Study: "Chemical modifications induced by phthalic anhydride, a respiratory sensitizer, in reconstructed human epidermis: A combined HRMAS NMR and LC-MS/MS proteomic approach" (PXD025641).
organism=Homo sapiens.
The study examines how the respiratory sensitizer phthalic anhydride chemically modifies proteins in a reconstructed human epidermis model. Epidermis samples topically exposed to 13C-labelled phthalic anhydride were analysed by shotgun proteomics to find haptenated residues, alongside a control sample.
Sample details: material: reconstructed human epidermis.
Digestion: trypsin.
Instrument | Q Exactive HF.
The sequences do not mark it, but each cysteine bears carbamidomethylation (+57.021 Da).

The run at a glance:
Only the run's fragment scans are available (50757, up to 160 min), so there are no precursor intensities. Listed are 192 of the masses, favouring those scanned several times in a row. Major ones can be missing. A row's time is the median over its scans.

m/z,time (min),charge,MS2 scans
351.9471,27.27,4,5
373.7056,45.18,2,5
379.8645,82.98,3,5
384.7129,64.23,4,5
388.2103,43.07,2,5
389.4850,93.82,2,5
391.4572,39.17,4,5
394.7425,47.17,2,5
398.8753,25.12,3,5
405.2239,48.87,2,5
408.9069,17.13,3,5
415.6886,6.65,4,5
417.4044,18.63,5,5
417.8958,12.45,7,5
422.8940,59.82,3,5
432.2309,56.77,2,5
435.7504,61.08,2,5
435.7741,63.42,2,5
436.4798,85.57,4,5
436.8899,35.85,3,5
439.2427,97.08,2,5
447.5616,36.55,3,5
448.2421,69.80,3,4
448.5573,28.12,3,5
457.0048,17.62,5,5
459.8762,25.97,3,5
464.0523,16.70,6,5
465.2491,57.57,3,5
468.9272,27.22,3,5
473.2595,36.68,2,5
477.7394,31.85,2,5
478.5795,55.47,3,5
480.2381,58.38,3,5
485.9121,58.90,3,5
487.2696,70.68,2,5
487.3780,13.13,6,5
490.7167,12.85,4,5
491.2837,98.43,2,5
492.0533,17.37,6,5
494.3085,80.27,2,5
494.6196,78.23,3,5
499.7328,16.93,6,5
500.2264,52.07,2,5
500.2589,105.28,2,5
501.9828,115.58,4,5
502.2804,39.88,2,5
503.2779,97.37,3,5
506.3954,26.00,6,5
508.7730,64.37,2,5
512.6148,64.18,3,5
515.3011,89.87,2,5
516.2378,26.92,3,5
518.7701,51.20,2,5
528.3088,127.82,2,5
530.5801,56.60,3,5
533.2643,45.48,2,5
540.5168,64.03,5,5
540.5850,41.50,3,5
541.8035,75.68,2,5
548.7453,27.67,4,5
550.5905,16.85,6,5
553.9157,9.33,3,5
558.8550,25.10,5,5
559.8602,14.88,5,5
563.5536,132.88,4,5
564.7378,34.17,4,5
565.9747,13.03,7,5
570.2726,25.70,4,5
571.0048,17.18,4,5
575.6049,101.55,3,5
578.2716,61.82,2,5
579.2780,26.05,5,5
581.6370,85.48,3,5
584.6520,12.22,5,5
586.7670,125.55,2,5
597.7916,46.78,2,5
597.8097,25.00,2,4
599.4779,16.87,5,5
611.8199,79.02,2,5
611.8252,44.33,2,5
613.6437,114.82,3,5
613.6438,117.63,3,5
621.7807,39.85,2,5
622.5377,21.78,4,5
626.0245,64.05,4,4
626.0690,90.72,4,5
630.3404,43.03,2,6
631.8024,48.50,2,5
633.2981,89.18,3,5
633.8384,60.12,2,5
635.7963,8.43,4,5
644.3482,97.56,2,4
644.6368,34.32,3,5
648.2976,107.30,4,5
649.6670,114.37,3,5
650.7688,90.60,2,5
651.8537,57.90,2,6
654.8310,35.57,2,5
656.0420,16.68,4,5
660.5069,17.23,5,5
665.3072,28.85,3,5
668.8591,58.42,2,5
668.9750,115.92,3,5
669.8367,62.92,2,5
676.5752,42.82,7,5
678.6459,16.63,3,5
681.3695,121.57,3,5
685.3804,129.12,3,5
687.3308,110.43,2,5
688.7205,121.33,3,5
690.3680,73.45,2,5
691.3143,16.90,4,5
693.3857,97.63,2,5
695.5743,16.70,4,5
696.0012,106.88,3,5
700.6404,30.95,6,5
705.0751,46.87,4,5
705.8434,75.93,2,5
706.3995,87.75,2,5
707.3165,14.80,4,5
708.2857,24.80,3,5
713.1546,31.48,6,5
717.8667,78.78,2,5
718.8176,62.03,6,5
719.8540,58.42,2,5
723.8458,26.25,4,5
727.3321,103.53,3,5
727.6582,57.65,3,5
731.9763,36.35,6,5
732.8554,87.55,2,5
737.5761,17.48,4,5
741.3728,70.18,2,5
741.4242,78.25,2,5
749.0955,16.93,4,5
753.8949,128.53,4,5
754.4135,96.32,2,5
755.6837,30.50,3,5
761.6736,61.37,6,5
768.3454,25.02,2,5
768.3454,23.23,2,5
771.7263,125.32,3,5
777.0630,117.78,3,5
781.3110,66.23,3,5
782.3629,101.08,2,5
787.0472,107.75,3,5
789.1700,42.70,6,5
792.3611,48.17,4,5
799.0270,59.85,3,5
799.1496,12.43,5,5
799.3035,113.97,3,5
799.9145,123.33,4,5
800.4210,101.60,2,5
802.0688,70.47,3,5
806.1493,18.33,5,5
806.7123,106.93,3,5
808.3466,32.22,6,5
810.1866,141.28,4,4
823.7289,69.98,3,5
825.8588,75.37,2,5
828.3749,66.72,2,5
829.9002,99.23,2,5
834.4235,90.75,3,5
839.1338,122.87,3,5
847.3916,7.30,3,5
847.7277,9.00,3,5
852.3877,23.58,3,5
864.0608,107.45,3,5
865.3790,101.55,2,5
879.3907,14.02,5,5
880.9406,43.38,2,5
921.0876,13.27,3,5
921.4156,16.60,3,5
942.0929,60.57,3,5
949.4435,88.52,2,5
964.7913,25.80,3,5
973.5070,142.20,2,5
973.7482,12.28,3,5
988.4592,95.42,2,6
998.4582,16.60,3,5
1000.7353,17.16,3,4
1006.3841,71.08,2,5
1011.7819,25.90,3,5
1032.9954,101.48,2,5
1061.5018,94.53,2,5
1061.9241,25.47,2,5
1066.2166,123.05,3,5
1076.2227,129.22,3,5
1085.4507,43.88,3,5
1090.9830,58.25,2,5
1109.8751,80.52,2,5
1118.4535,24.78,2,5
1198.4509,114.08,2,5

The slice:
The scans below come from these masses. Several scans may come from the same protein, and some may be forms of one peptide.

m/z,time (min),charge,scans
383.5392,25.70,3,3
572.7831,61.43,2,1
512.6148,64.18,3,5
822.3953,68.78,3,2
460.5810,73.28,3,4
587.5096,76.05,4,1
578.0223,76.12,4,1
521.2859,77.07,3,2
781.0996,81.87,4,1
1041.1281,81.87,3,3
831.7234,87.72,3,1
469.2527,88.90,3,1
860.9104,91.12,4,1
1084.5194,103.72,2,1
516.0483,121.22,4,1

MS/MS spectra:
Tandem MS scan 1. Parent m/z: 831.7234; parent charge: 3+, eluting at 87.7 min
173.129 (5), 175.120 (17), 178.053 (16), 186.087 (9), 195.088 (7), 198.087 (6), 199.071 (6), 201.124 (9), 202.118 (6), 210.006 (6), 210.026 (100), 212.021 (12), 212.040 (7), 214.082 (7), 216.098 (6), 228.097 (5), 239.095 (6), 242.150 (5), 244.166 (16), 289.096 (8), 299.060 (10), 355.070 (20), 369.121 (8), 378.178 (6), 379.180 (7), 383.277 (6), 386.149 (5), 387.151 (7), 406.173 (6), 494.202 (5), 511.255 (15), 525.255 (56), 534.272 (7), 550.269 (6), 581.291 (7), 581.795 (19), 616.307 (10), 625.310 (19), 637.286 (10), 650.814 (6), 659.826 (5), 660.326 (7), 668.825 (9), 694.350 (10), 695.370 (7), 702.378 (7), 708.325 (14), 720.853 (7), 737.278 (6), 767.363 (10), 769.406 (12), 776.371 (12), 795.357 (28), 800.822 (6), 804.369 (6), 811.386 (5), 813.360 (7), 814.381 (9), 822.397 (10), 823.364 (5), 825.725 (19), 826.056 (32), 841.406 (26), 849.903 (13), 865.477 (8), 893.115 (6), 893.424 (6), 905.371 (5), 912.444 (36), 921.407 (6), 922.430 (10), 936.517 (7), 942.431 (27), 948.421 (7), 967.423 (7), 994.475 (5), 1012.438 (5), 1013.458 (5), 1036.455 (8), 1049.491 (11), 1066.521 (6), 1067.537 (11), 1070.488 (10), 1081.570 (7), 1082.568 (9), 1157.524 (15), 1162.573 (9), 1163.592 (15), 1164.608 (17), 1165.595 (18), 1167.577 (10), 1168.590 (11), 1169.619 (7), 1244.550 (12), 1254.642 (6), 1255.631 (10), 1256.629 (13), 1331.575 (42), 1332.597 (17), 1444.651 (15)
Assigned peaks:
mz,ion
175.120,y1
708.325,y7
795.357,y8
942.431,y9
1070.488,y10
1157.524,y11
1244.550,y12
1331.575,y13
1444.651,y14
841.406,b7
912.444,b8
1049.491,b9
525.255,b9^2+
1162.573,b10
581.795,b10^2+
625.310,b11^2+
668.825,b12^2+
776.371,b14^2+
849.903,b15^2+
893.424,b16^2+
616.307,b11-H2O^2+
659.826,b12-H2O^2+
660.326,b12-NH3^2+
767.363,b14-H2O^2+
383.277,a3
825.725,prec-H2O^3+
826.056,prec-NH3^3+
173.129,internal-LS-CO
198.087,internal-SQ-H2O
201.124,internal-LS
216.098,internal-SQ
Candidate: [+27.9949]-RLLEGEDAHLSSSQFSSGSQSSR (confidence 25%); anything else (confidence 75%)

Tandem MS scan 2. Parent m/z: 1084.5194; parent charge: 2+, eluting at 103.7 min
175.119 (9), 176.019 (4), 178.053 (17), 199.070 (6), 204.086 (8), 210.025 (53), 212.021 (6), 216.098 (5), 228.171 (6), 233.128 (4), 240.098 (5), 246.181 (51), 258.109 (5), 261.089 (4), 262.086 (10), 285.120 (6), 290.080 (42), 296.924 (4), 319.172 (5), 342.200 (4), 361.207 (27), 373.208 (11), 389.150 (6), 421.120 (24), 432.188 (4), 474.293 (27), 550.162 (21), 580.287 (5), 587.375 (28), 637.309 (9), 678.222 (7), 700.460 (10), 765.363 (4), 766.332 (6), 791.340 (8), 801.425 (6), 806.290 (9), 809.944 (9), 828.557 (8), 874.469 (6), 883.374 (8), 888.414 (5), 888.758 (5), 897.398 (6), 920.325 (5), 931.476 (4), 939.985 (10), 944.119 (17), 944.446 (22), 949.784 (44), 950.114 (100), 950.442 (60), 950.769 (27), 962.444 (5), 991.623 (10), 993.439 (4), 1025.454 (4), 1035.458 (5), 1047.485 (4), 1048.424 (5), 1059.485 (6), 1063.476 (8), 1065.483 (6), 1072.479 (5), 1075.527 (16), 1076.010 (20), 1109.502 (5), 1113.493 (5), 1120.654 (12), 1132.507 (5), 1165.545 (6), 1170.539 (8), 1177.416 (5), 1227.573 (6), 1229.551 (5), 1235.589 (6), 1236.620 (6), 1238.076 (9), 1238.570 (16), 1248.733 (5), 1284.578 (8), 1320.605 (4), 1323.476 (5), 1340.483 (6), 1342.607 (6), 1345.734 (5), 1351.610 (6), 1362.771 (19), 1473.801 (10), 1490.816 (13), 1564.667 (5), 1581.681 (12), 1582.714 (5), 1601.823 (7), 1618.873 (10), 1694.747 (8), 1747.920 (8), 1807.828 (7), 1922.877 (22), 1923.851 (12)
Assigned peaks:
mz,ion
246.181,y2
361.207,y3
474.293,y4
587.375,y5
700.460,y6
828.557,y7
991.623,y8
1120.654,y9
1248.733,y10
1362.771,y11
1490.816,y12
1618.873,y13
809.944,y13^2+
1747.920,y14
874.469,y14^2+
939.985,y15^2+
290.080,b2
421.120,b3
550.162,b4
678.222,b5
806.290,b6
920.325,b7
1177.416,b9
1340.483,b10
1581.681,b12
791.340,b12^2+
1694.747,b13
1807.828,b14
1922.877,b15
228.171,y2-H2O
1345.734,y11-NH3
1473.801,y12-NH3
801.425,y13-NH3^2+
931.476,y15-NH3^2+
1323.476,b10-NH3
1564.667,b12-NH3
262.086,a2
1075.527,prec-H2O^2+
1076.010,prec-NH3^2+
240.098,internal-EQ-H2O
258.109,internal-EQ
261.089,internal-EM
342.200,internal-LLD
389.150,internal-MEQ
Candidate: CEMEQQNQEYKILLDVK (confidence 99%)

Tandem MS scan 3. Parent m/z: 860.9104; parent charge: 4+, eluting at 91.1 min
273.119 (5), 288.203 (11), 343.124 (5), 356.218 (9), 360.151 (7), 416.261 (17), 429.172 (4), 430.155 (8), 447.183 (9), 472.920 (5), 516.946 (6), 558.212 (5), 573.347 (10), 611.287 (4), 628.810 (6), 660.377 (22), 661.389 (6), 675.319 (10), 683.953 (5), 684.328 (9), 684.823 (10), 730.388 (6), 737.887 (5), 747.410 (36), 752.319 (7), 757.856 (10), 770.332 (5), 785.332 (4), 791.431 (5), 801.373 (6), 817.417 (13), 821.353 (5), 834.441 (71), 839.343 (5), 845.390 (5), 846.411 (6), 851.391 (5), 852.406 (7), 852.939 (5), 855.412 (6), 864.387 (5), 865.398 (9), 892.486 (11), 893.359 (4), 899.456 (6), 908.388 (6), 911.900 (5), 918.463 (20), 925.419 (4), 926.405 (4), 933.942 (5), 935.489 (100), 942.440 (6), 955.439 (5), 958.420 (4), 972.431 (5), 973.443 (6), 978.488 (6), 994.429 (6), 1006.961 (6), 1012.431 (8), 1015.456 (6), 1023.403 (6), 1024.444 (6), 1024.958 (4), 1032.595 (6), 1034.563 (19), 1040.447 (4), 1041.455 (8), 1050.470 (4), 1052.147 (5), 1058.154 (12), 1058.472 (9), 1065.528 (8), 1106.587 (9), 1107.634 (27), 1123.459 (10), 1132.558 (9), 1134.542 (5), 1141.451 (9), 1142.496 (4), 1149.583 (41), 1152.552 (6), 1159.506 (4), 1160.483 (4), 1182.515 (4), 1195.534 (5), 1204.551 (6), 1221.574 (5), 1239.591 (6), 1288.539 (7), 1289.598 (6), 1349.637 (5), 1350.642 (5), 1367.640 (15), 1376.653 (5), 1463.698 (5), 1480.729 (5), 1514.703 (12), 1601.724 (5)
Assigned peaks:
mz,ion
288.203,y2
573.347,y4
660.377,y5
747.410,y6
834.441,y7
935.489,y8
1034.563,y9
1149.583,y10
356.218,b3
865.398,b8
978.488,b9
1065.528,b10
1152.552,b11
1239.591,b12
1367.640,b13
684.328,b13^2+
1514.703,b14
757.856,b14^2+
1601.724,b15
801.373,b15^2+
730.388,y6-NH3
817.417,y7-NH3
918.463,y8-NH3
1132.558,y10-NH3
1134.542,b11-H2O
1221.574,b12-H2O
611.287,b12-H2O^2+
1349.637,b13-H2O
675.319,b13-H2O^2+
864.387,b17-H2O^2+
972.431,b19-NH3^2+
1015.456,b20-H2O^2+
273.119,internal-GSQ
360.151,internal-SGSQ
1350.642,b13-H2O iso1
Candidate: LLEGEDAHLSSSQFSSGSQSSRDVTSSSRQ[+0.9840]IR at M+1 (confidence 90%)

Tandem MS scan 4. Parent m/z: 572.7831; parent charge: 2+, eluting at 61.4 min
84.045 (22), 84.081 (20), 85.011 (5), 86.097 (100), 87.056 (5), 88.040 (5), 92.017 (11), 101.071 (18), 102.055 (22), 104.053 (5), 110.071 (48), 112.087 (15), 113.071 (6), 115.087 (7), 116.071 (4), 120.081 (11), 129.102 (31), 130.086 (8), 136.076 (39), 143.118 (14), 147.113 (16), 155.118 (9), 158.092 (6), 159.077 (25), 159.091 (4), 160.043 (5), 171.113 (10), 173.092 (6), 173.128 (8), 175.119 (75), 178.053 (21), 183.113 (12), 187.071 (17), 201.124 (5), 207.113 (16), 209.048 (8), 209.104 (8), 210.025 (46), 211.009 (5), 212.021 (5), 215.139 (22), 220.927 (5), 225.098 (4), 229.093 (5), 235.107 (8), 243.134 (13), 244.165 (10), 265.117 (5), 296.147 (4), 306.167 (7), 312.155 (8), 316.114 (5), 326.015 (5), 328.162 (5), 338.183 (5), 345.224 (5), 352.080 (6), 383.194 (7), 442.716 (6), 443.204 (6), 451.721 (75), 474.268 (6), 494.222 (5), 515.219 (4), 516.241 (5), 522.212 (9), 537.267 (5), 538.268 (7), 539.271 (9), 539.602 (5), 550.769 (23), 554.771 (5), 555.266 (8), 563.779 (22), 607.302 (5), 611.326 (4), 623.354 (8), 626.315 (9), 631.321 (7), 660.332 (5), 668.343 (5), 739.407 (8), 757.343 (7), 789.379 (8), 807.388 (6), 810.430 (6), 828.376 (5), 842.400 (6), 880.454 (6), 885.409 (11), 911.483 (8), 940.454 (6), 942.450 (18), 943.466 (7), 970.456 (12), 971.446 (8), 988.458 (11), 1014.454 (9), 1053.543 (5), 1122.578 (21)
Assigned peaks:
mz,ion
175.119,y1
338.183,y2
623.354,y5
880.454,y7
516.241,y8^2+
265.117,b2
522.212,b4
807.388,b7
970.456,b8
158.092,y1-NH3
1014.454,y8-NH3
789.379,b7-H2O
494.222,a4
942.450,a8
563.779,prec-H2O^2+
84.045,immonium E-H2O
86.097,immonium L/I
101.071,immonium Q
102.055,immonium E
112.087,immonium R-NH3
136.076,immonium Y
Candidate: LEQEIATYR, carrying a sodium ion in place of a proton (+21.982 Da) at an undetermined site (confidence 90%)

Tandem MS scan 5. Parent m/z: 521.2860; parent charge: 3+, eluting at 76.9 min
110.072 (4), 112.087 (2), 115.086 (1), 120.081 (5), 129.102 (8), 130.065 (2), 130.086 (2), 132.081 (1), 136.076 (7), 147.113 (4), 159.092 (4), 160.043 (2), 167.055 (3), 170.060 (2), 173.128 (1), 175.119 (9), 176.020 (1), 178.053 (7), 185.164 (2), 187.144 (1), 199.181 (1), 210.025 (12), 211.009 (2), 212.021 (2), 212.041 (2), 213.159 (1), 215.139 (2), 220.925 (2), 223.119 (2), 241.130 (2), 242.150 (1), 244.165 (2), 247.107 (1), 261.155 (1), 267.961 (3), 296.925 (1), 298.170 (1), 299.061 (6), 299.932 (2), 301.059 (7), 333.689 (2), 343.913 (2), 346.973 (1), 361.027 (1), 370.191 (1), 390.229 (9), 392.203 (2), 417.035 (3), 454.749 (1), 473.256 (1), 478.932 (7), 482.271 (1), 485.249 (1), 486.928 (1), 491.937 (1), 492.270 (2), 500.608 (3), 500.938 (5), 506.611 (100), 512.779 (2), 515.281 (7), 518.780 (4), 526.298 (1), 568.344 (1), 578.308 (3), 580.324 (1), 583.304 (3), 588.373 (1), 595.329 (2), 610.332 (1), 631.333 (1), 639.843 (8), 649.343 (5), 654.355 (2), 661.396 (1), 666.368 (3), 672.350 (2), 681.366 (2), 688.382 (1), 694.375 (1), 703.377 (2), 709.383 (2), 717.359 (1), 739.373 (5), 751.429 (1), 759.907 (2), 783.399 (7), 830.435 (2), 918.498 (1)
Assigned peaks:
mz,ion
175.119,y1
595.329,y4
298.170,y4^2+
666.368,y5
333.689,y5^2+
390.229,y6^2+
454.749,y7^2+
518.780,y8^2+
583.304,y9^2+
639.843,y10^2+
478.932,y11^3+
526.298,b4
654.355,b5
783.399,b6
392.203,b6^2+
694.375,b11^2+
578.308,y4-NH3
649.343,y5-NH3
631.333,y10-NH3^2+
709.383,y11-NH3^2+
515.281,prec-H2O^3+
112.087,immonium R-NH3
136.076,immonium Y
Candidate: [+26.0157]-TRLEQEIATYRR (confidence 75%); anything else (confidence 25%)

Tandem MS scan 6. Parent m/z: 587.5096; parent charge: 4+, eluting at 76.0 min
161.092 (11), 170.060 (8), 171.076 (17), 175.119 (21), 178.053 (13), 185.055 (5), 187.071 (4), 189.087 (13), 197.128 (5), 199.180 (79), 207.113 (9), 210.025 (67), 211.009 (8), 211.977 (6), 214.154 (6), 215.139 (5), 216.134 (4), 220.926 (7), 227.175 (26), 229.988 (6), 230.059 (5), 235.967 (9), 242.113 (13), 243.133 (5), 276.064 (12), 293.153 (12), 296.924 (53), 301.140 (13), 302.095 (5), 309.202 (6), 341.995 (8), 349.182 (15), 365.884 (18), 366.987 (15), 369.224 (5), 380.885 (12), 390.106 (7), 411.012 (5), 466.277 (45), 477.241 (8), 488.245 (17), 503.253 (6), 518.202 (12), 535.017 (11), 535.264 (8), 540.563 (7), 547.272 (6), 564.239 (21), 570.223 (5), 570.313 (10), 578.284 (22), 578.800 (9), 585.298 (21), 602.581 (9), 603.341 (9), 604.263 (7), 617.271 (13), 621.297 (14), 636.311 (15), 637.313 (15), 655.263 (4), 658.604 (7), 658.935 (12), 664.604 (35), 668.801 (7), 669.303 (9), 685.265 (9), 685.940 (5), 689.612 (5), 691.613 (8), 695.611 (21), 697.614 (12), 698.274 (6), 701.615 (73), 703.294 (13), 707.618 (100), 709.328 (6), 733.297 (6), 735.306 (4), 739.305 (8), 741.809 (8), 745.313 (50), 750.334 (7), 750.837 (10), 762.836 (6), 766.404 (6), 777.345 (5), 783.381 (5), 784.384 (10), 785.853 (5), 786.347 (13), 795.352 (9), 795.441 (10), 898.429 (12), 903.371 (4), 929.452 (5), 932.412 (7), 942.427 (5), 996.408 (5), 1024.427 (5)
Assigned peaks: nothing assigned
Candidate: no peptide assigned

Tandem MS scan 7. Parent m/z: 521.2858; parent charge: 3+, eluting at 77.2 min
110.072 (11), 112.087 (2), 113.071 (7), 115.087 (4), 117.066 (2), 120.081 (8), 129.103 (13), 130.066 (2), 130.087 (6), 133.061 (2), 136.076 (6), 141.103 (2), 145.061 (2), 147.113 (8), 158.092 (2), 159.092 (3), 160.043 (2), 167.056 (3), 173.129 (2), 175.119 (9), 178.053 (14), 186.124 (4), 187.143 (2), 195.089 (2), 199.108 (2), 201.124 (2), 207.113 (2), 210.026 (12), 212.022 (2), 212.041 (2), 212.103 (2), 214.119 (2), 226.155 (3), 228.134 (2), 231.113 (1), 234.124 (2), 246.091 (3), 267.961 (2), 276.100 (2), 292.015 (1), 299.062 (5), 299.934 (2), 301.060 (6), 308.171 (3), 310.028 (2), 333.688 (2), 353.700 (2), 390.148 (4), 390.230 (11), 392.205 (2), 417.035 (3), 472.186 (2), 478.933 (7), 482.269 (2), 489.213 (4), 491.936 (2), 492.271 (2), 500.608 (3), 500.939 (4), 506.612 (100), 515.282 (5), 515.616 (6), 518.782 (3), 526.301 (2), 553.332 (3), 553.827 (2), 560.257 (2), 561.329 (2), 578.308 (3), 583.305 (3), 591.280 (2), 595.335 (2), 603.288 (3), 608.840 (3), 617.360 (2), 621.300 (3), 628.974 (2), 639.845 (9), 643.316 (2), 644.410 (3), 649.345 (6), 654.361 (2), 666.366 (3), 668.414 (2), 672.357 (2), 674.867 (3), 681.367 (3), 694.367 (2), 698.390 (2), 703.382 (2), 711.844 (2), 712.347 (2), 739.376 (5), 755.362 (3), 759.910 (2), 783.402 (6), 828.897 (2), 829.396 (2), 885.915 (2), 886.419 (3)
Assigned peaks:
mz,ion
175.119,y1
595.335,y4
666.366,y5
333.688,y5^2+
390.230,y6^2+
518.782,y8^2+
583.305,y9^2+
639.845,y10^2+
478.933,y11^3+
526.301,b4
654.361,b5
783.402,b6
392.205,b6^2+
694.367,b11^2+
158.092,y1-NH3
578.308,y4-NH3
649.345,y5-NH3
515.282,prec-H2O^3+
515.616,prec-NH3^3+
112.087,immonium R-NH3
136.076,immonium Y
Candidate: [+26.0157]-TRLEQEIATYRR (confidence 80%); anything else (confidence 20%)

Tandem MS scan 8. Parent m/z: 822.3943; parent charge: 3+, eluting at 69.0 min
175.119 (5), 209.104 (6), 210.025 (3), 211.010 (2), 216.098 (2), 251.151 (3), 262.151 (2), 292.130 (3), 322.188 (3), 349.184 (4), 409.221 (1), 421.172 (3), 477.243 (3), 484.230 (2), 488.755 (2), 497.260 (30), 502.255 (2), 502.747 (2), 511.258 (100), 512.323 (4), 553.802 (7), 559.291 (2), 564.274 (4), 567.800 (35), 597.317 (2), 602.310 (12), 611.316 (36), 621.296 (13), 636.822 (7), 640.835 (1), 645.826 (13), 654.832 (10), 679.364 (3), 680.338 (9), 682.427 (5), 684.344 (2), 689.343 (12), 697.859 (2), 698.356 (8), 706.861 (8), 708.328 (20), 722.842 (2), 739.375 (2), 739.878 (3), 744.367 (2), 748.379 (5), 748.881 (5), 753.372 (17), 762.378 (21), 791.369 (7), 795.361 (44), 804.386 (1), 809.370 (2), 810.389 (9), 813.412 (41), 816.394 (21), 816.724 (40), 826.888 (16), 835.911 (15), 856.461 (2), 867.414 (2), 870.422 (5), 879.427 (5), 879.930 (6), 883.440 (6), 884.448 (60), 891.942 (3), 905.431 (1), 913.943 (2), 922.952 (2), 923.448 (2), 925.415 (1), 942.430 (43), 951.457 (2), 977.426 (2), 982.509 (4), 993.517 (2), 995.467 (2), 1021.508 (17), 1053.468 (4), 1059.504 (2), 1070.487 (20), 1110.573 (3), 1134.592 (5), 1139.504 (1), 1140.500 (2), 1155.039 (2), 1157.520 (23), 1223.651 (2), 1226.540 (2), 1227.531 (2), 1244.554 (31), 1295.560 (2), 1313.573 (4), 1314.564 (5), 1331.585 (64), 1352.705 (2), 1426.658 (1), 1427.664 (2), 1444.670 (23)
Assigned peaks:
mz,ion
175.119,y1
262.151,y2
349.184,y3
477.243,y4
564.274,y5
621.296,y6
708.328,y7
795.361,y8
942.430,y9
1070.487,y10
1157.520,y11
1244.554,y12
1331.585,y13
1444.670,y14
722.842,y14^2+
791.369,y15^2+
826.888,y16^2+
977.426,y19^2+
1155.039,y22^2+
512.323,b4
813.412,b7
884.448,b8
1021.508,b9
511.258,b9^2+
1134.592,b10
567.800,b10^2+
611.316,b11^2+
654.832,b12^2+
762.378,b14^2+
835.911,b15^2+
879.427,b16^2+
922.952,b17^2+
951.457,b18^2+
1053.468,y10-NH3
1139.504,y11-H2O
1140.500,y11-NH3
1226.540,y12-H2O
1227.531,y12-NH3
1313.573,y13-H2O
1314.564,y13-NH3
1426.658,y14-H2O
867.414,b8-NH3
502.255,b9-H2O^2+
502.747,b9-NH3^2+
559.291,b10-NH3^2+
602.310,b11-H2O^2+
645.826,b12-H2O^2+
689.343,b13-H2O^2+
753.372,b14-H2O^2+
870.422,b16-H2O^2+
913.943,b17-H2O^2+
993.517,a9
816.394,prec-H2O^3+
816.724,prec-NH3^3+
209.104,internal-AH
216.098,internal-SQ
251.151,internal-HL
322.188,internal-AHL
409.221,internal-AHLS
879.930,b16^2+ iso1
923.448,b17^2+ iso1
1427.664,y14-H2O iso1
Candidate: RLLEGEDAHLSSSQFSSGSQSSR (confidence 99%)

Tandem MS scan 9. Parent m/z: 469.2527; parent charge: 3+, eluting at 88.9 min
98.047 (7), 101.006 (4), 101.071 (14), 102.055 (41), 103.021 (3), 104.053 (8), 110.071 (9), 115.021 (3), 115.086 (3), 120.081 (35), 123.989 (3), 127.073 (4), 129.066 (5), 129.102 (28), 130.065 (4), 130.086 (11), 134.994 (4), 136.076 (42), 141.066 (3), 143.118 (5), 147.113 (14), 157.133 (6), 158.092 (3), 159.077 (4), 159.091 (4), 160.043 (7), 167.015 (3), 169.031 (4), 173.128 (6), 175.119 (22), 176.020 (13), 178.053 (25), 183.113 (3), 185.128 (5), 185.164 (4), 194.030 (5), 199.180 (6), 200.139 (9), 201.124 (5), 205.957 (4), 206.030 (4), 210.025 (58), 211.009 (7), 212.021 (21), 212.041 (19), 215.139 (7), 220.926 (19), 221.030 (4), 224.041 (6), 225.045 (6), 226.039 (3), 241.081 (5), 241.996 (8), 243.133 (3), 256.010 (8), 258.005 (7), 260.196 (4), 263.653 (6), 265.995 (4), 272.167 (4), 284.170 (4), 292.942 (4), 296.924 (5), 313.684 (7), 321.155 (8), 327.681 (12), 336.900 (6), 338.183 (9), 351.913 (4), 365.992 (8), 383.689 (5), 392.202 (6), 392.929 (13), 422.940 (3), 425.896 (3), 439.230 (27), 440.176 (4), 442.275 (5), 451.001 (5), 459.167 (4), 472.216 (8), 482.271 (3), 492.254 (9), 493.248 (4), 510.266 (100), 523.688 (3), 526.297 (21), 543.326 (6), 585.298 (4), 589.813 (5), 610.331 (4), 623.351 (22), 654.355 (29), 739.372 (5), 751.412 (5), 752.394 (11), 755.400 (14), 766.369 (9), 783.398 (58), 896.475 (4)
Relative to scan 4, the neutral mass is about 261.18 Da heavier. The peaks in common include that scan's y1, y2 and y5. Moved by the same mass: that scan's b2 to 526.297 (b4 here), b4 to 783.398 (b6 here).
Assigned peaks:
mz,ion
175.119,y1
338.183,y2
439.230,y3
510.266,y4
623.351,y5
752.394,y6
284.170,b2
526.297,b4
263.653,b4^2+
654.355,b5
327.681,b5^2+
783.398,b6
392.202,b6^2+
896.475,b7
158.092,y1-NH3
321.155,y2-NH3
492.254,y4-H2O
766.369,b6-NH3
383.689,b6-NH3^2+
755.400,a6
101.071,immonium Q
102.055,immonium E
136.076,immonium Y
Candidate: [+26.0157]-TRLEQEIATYR (confidence 75%); anything else (confidence 25%)

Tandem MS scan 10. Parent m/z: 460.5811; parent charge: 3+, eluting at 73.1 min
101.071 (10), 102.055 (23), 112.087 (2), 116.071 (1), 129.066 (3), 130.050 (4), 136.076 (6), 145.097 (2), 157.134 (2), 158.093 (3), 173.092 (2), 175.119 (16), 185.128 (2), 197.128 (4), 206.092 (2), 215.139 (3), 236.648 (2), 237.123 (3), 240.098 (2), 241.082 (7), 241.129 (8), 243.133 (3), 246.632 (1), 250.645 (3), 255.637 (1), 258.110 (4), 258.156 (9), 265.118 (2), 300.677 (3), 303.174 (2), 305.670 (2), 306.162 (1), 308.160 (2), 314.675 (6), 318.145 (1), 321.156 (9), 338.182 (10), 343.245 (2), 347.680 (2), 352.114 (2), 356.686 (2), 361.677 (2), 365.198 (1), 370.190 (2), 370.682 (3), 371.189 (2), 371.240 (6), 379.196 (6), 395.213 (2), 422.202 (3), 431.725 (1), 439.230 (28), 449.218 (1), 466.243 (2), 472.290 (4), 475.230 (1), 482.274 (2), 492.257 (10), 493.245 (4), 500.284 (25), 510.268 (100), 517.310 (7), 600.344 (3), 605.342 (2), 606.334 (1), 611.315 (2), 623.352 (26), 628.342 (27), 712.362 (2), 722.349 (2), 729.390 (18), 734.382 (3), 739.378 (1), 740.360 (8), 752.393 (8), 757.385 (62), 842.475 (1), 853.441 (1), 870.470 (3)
Compared with scan 4, this peptide measures about 235.17 Da heavier. The peaks in common include scan 4's y1, y2 and y5. Shifted by that mass: that scan's b2 to 500.284 (b4 here), b4 to 757.385 (b6 here).
Assigned peaks:
mz,ion
175.119,y1
338.182,y2
439.230,y3
510.268,y4
255.637,y4^2+
623.352,y5
752.393,y6
258.156,b2
371.240,b3
500.284,b4
250.645,b4^2+
628.342,b5
314.675,b5^2+
757.385,b6
379.196,b6^2+
870.470,b7
158.093,y1-NH3
321.156,y2-NH3
422.202,y3-NH3
492.257,y4-H2O
493.245,y4-NH3
246.632,y4-H2O^2+
605.342,y5-H2O
303.174,y5-H2O^2+
734.382,y6-H2O
431.725,y7-H2O^2+
241.129,b2-NH3
482.274,b4-H2O
611.315,b5-NH3
305.670,b5-H2O^2+
306.162,b5-NH3^2+
739.378,b6-H2O
740.360,b6-NH3
370.190,b6-H2O^2+
370.682,b6-NH3^2+
853.441,b7-NH3
343.245,a3
472.290,a4
600.344,a5
729.390,a6
842.475,a7
145.097,internal-AT-CO
157.134,internal-IA-CO
173.092,internal-AT
185.128,internal-IA
215.139,internal-LE-CO
237.123,internal-TY-CO
240.098,internal-EQ-H2O
243.133,internal-LE
258.110,internal-EQ
265.118,internal-TY
101.071,immonium Q
102.055,immonium E
112.087,immonium R-NH3
136.076,immonium Y
Candidate: TRLEQEIATYR (confidence 99%)

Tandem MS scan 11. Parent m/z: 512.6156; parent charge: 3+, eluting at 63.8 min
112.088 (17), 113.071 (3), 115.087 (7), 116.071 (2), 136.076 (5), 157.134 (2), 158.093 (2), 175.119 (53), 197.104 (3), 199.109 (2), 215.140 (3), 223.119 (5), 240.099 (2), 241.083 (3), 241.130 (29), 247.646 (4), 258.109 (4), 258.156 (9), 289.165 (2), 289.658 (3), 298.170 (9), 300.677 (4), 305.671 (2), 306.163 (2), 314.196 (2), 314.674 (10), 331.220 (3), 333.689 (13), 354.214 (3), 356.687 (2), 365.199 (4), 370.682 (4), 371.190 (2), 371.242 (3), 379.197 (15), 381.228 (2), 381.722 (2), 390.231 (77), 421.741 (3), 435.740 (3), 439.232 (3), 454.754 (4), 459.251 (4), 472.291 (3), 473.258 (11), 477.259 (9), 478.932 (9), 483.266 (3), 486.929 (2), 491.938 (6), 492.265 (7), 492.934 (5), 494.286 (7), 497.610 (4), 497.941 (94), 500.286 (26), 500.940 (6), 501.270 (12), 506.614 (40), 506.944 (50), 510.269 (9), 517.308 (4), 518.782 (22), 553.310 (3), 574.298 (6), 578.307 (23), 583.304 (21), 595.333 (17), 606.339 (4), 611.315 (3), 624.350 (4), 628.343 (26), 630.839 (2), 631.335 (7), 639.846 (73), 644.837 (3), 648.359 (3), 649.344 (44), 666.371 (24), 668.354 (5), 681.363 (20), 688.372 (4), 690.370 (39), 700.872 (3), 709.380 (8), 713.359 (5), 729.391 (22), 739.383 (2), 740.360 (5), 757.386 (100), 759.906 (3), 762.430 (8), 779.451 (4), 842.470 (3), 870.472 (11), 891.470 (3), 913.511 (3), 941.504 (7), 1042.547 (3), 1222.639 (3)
Relative to scan 10, the neutral mass is about 156.10 Da heavier. The peaks in common include scan 10's b3, b4, b5, b5^2+, b6, b6^2+, b7 and y1. Shifted by that mass, divided by the ion's charge: that scan's y2 to 494.286 (y3 here), y3 to 595.333 (y4 here), y4 to 666.371 (y5 here), y4^2+ to 333.689 (y5^2+ here), y5 to 779.451 (y6 here).
Assigned peaks:
mz,ion
175.119,y1
331.220,y2
494.286,y3
247.646,y3^2+
595.333,y4
298.170,y4^2+
666.371,y5
333.689,y5^2+
779.451,y6
390.231,y6^2+
454.754,y7^2+
518.782,y8^2+
583.304,y9^2+
639.846,y10^2+
478.932,y11^3+
258.156,b2
371.242,b3
500.286,b4
628.343,b5
314.674,b5^2+
757.386,b6
379.197,b6^2+
870.472,b7
435.740,b7^2+
941.504,b8
1042.547,b9
681.363,b11^2+
158.093,y1-NH3
314.196,y2-NH3
477.259,y3-NH3
578.307,y4-NH3
289.165,y4-H2O^2+
289.658,y4-NH3^2+
648.359,y5-H2O
649.344,y5-NH3
762.430,y6-NH3
381.228,y6-H2O^2+
381.722,y6-NH3^2+
891.470,y7-NH3
510.269,y8-NH3^2+
574.298,y9-H2O^2+
630.839,y10-H2O^2+
631.335,y10-NH3^2+
709.380,y11-NH3^2+
241.130,b2-NH3
354.214,b3-NH3
611.315,b5-NH3
305.671,b5-H2O^2+
306.163,b5-NH3^2+
739.383,b6-H2O
740.360,b6-NH3
370.682,b6-NH3^2+
472.291,a4
729.391,a6
842.470,a7
913.511,a8
506.614,prec-H2O^3+
506.944,prec-NH3^3+
240.099,internal-EQ-H2O
258.109,internal-EQ
112.088,immonium R-NH3
136.076,immonium Y
Candidate: TRLEQEIATYRR (confidence 99%)

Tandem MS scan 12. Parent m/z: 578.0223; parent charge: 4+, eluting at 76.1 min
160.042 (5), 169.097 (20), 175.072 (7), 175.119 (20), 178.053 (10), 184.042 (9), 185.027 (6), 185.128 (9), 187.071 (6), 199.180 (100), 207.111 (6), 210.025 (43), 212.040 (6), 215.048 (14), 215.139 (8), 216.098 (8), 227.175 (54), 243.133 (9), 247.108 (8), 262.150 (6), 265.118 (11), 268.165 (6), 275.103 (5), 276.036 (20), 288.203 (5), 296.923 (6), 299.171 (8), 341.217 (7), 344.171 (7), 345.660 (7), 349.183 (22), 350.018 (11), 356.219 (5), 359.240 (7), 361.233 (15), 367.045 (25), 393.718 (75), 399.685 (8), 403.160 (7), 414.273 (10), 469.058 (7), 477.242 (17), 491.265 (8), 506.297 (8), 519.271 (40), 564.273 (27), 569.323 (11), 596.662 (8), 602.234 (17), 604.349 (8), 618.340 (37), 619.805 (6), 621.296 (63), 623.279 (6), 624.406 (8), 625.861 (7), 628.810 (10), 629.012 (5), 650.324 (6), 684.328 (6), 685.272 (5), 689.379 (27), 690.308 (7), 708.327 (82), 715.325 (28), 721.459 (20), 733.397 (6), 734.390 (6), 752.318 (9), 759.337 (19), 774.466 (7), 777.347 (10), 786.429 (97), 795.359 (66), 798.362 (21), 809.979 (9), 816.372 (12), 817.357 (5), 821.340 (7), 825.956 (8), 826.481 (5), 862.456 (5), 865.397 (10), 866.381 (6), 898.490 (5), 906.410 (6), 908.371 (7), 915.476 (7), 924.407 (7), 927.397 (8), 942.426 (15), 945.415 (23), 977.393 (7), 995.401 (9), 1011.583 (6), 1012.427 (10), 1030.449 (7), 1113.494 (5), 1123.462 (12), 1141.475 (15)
Against scan 8, this peptide measures about 156.10 Da lighter. The peaks in common include scan 8's y2, y3, y4, y5, y6, y7, y8 and y9. Shifted by that mass, divided by the ion's charge: scan 8's b4 to 356.219 (b3 here), b9 to 865.397 (b8 here), b14^2+ to 684.328 (b13^2+ here).
Assigned peaks:
mz,ion
175.119,y1
262.150,y2
349.183,y3
477.242,y4
564.273,y5
621.296,y6
708.327,y7
795.359,y8
942.426,y9
227.175,b2
356.219,b3
865.397,b8
684.328,b13^2+
345.660,y7-H2O^2+
777.347,y8-H2O
199.180,a2
Candidate: LLEGEDAHLSSSQFSSGSQSSR (confidence 99%)
Another precursor seems to contribute: AGDKDDITEPAVCALR (3+), giving y2 288.203, y3 359.240, y4 519.271, y5 618.340, y6 689.379, b7 715.325, y7 786.429, b8 816.372, y8 915.476, b9 945.415

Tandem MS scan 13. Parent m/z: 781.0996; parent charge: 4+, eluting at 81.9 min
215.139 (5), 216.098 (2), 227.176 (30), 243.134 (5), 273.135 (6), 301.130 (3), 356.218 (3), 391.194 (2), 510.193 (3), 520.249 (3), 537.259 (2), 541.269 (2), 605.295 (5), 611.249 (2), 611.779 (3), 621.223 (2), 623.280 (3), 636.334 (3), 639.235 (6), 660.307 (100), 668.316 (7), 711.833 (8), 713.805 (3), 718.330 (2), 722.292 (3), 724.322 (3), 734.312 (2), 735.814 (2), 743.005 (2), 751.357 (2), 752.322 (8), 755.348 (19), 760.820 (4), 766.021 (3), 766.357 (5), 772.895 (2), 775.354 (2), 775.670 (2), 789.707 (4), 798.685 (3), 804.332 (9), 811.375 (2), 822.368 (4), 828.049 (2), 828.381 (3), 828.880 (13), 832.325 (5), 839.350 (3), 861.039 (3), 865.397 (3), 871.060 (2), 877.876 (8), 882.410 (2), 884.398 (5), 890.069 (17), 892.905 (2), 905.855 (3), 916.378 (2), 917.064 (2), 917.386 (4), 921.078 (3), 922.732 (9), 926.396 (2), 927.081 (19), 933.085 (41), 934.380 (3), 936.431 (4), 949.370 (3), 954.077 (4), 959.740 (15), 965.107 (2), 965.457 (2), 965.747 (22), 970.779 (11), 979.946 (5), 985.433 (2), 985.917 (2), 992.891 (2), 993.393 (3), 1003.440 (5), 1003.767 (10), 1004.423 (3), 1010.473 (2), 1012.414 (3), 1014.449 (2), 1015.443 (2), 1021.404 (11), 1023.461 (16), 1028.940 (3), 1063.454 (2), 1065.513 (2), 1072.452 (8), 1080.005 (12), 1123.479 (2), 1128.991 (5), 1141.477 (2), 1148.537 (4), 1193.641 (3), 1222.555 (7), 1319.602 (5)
Compared with scan 12, this peptide measures about 812.31 Da heavier. The peaks in common include scan 12's b2, b3 and b8.
Assigned peaks:
mz,ion
537.259,y5
636.334,y6
751.357,y7
541.269,y10^2+
605.295,y11^2+
760.820,y14^2+
804.332,y15^2+
877.876,y16^2+
985.433,y18^2+
1028.940,y19^2+
1072.452,y20^2+
1128.991,y21^2+
798.685,y22^3+
822.368,y23^3+
922.732,y26^3+
965.747,y27^3+
1003.440,y28^3+
227.176,b2
356.218,b3
865.397,b8
1065.513,b10
954.077,b27^3+
668.316,y13-H3PO4^2+
711.833,y14-H3PO4^2+
752.322,y14-NH3^2+
755.348,y15-H3PO4^2+
828.880,y16-H3PO4^2+
892.905,y17-H3PO4^2+
936.431,y18-H3PO4^2+
979.946,y19-H3PO4^2+
1023.461,y20-H3PO4^2+
1063.454,y20-H2O^2+
1080.005,y21-H3PO4^2+
1148.537,y22-H3PO4^2+
1012.414,b19-NH3^2+
1015.443,b20-H3PO4^2+
1003.767,y28^3+ iso1
Candidate: LLEGEDAHLSSSQFSSGS[+79.9663]QSSRDVTSSSR (confidence 85%); LLEGEDAHLSSSQFSS[+79.9663]GSQSSRDVTSSSR (confidence 10%)
The fragments leave the site open.

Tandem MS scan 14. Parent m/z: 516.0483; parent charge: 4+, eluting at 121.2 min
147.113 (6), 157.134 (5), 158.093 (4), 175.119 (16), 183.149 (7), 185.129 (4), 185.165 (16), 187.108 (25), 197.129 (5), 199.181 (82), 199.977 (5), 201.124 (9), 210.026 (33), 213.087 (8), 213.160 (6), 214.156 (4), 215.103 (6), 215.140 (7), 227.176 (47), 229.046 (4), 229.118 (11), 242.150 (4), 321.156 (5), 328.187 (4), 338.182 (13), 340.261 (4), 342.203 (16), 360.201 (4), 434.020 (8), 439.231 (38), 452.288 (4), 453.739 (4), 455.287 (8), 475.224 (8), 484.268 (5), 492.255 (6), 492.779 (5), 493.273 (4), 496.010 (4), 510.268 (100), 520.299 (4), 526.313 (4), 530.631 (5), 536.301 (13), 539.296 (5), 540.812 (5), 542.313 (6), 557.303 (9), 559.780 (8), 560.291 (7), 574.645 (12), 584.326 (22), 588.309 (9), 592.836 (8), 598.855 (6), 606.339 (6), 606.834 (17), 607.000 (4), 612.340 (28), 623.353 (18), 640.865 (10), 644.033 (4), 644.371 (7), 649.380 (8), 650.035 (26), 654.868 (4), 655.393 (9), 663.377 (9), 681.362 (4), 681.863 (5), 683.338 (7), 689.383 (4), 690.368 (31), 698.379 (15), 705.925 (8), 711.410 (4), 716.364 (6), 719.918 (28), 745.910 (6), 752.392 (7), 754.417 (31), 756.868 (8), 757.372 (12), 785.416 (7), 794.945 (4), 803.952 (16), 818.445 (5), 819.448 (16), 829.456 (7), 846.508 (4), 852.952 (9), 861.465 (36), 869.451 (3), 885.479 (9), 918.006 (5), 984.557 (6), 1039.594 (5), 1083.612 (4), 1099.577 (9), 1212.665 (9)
Against scan 10, this peptide measures about 681.44 Da heavier. Recurring here: scan 10's y1, y2, y3, y4, y5 and y6. Shifted by that mass, divided by the ion's charge: that scan's b5^2+ to 655.393 (b11^2+ here), b6^2+ to 719.918 (b12^2+ here).
Assigned peaks:
mz,ion
175.119,y1
338.182,y2
439.231,y3
510.268,y4
623.353,y5
752.392,y6
690.368,y11^2+
754.417,y12^2+
803.952,y13^2+
536.301,y13^3+
861.465,y14^2+
574.645,y14^3+
918.006,y15^2+
612.340,y15^3+
650.035,y16^3+
227.176,b2
340.261,b3
455.287,b4
655.393,b11^2+
719.918,b12^2+
158.093,y1-NH3
321.156,y2-NH3
492.255,y4-H2O
681.362,y11-H2O^2+
745.910,y12-NH3^2+
794.945,y13-H2O^2+
852.952,y14-NH3^2+
711.410,b12-NH3^2+
199.181,a2
157.134,internal-IA-CO
185.129,internal-IA
187.108,internal-DV-CO
201.124,internal-LD-CO
215.103,internal-DV
229.118,internal-LD
328.187,internal-LDV
342.203,internal-LLD
681.863,y11-H2O^2+ iso1
Candidate: ILLDVKTRLEQEIATYR (confidence 99%)
Another precursor seems to contribute: IIAATIENAQPILQIDNAR (4+), giving y3 360.201, y4 475.224, y5 588.309, y7 829.456, y9 1039.594

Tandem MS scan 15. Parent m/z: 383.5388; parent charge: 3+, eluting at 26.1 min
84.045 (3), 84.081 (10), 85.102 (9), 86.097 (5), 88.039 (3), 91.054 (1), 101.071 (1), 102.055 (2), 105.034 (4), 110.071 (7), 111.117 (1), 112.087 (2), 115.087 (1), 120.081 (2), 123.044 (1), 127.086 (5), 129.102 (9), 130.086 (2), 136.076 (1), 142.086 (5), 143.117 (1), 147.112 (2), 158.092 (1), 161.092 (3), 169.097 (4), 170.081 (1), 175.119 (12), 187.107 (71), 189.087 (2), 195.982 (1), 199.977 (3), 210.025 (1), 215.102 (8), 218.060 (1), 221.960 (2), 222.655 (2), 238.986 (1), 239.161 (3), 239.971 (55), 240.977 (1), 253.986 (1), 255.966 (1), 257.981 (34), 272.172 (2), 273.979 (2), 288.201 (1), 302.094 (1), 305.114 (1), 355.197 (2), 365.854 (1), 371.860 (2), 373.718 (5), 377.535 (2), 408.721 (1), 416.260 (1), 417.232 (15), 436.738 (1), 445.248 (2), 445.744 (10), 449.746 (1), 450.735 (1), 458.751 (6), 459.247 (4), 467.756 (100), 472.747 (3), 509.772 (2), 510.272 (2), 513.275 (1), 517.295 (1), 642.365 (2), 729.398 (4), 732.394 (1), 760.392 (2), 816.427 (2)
Assigned peaks:
mz,ion
175.119,y1
288.201,y2
416.260,y3
373.718,y6^2+
417.232,y7^2+
467.756,y8^2+
517.295,y9^2+
215.102,b2
158.092,y1-NH3
642.365,y5-NH3
729.398,y6-NH3
816.427,y7-NH3
408.721,y7-NH3^2+
458.751,y8-H2O^2+
459.247,y8-NH3^2+
88.039,a1
187.107,a2
377.535,prec-H2O^3+
161.092,internal-TS-CO
189.087,internal-TS
84.045,immonium Q-NH3
86.097,immonium L/I
101.071,immonium Q
112.087,immonium R-NH3
Candidate: DVTSSSRQIR (confidence 99%)

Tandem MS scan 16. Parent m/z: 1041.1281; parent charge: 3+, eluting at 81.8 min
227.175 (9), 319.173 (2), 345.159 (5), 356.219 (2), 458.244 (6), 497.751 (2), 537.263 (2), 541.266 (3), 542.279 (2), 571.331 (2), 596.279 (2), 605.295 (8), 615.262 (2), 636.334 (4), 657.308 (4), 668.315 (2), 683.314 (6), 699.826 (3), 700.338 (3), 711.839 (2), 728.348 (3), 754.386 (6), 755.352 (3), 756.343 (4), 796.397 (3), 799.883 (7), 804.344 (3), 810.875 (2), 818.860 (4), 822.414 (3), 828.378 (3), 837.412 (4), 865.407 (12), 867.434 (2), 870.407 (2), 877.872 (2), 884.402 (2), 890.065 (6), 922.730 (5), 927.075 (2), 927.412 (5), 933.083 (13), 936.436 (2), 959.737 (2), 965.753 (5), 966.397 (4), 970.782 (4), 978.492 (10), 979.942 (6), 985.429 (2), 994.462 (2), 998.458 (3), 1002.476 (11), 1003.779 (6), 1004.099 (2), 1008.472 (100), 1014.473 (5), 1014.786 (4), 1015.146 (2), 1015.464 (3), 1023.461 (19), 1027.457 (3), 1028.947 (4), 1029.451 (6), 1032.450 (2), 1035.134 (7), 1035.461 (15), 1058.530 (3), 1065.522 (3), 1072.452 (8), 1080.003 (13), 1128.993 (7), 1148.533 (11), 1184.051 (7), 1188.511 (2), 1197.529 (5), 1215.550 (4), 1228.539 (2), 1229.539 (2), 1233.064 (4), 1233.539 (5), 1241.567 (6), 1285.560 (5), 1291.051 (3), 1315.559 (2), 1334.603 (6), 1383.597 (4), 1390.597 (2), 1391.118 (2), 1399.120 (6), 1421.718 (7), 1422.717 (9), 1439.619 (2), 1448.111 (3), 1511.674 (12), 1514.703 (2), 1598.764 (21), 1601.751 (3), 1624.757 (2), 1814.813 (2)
The same neutral mass as scan 13, in a different charge state and at about the same time. Shared peaks include that scan's y11^2+, y15^2+, y16^2+, y18^2+, y19^2+, y20^2+, y21^2+ and y26^3+.
Assigned peaks:
mz,ion
537.263,y5
636.334,y6
497.751,y9^2+
541.266,y10^2+
605.295,y11^2+
804.344,y15^2+
877.872,y16^2+
985.429,y18^2+
1028.947,y19^2+
1072.452,y20^2+
1128.993,y21^2+
1197.529,y22^2+
1383.597,y26^2+
922.730,y26^3+
1448.111,y27^2+
227.175,b2
356.219,b3
542.279,b5
657.308,b6
728.348,b7
865.407,b8
978.492,b9
1065.522,b10
1514.703,b14
1601.751,b15
668.315,y13-H3PO4^2+
711.839,y14-H3PO4^2+
755.352,y15-H3PO4^2+
936.436,y18-H3PO4^2+
979.942,y19-H3PO4^2+
1023.461,y20-H3PO4^2+
1080.003,y21-H3PO4^2+
1148.533,y22-H3PO4^2+
1188.511,y22-H2O^2+
1184.051,y23-H3PO4^2+
1241.567,y24-H3PO4^2+
1399.120,y27-H3PO4^2+
1814.813,b18-H3PO4
1015.464,b20-H3PO4^2+
837.412,a8
1008.472,prec-H3PO4^3+
1035.134,prec-H2O^3+
1035.461,prec-NH3^3+
1029.451,y19^2+ iso1
Candidate: LLEGEDAHLSSSQFSSGS[+79.9663]QSSRDVTSSSR (confidence 75%); LLEGEDAHLSSSQFSS[+79.9663]GSQSSRDVTSSSR (confidence 15%)
The fragments leave the site open.

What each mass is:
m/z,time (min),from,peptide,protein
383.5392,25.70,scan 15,DVTSSSRQIR,KRT14 (or a close relative)
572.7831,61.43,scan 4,"LEQEIATYR and a sodium ion in place of a proton (+21.982 Da), position not fixed by the fragments",KRT14 (or a close relative)
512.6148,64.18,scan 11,TRLEQEIATYRR,KRT14 (or a close relative)
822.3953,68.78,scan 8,RLLEGEDAHLSSSQFSSGSQSSR,KRT14 (or a close relative)
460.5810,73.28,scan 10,TRLEQEIATYR,KRT14 (or a close relative)
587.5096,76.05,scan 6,no label,-
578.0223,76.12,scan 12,LLEGEDAHLSSSQFSSGSQSSR,KRT14 (or a close relative)
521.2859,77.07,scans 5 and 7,[+26.0157]-TRLEQEIATYRR (uncertain),"KRT14 (or a close relative), if the peptide is right"
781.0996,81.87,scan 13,LLEGEDAHLSSSQFSSGS[+79.9663]QSSRDVTSSSR (site uncertain),KRT14 (or a close relative)
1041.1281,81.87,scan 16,LLEGEDAHLSSSQFSSGS[+79.9663]QSSRDVTSSSR (site uncertain),KRT14 (or a close relative)
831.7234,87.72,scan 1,[+27.9949]-RLLEGEDAHLSSSQFSSGSQSSR (only a guess),"KRT14 (or a close relative), if the peptide is right"
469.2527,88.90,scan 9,[+26.0157]-TRLEQEIATYR (uncertain),"KRT14 (or a close relative), if the peptide is right"
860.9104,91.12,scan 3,LLEGEDAHLSSSQFSSGSQSSRDVTSSSRQ[+0.9840]IR at M+1,KRT14 (or a close relative)
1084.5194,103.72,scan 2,CEMEQQNQEYKILLDVK,KRT14 (or a close relative)
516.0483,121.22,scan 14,ILLDVKTRLEQEIATYR,KRT14 (or a close relative)

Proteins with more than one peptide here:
- Scans 2, 3, 4, 8, 10, 11, 12, 13, 14, 15 and 16: 10 peptides of Keratin, type I cytoskeletal 14 (KRT14, P02533). These scans cover residues 389-449 of its 472 residues. 5 of the peptides could also come from a close relative. Scans 1, 5, 7 and 9 may belong here too.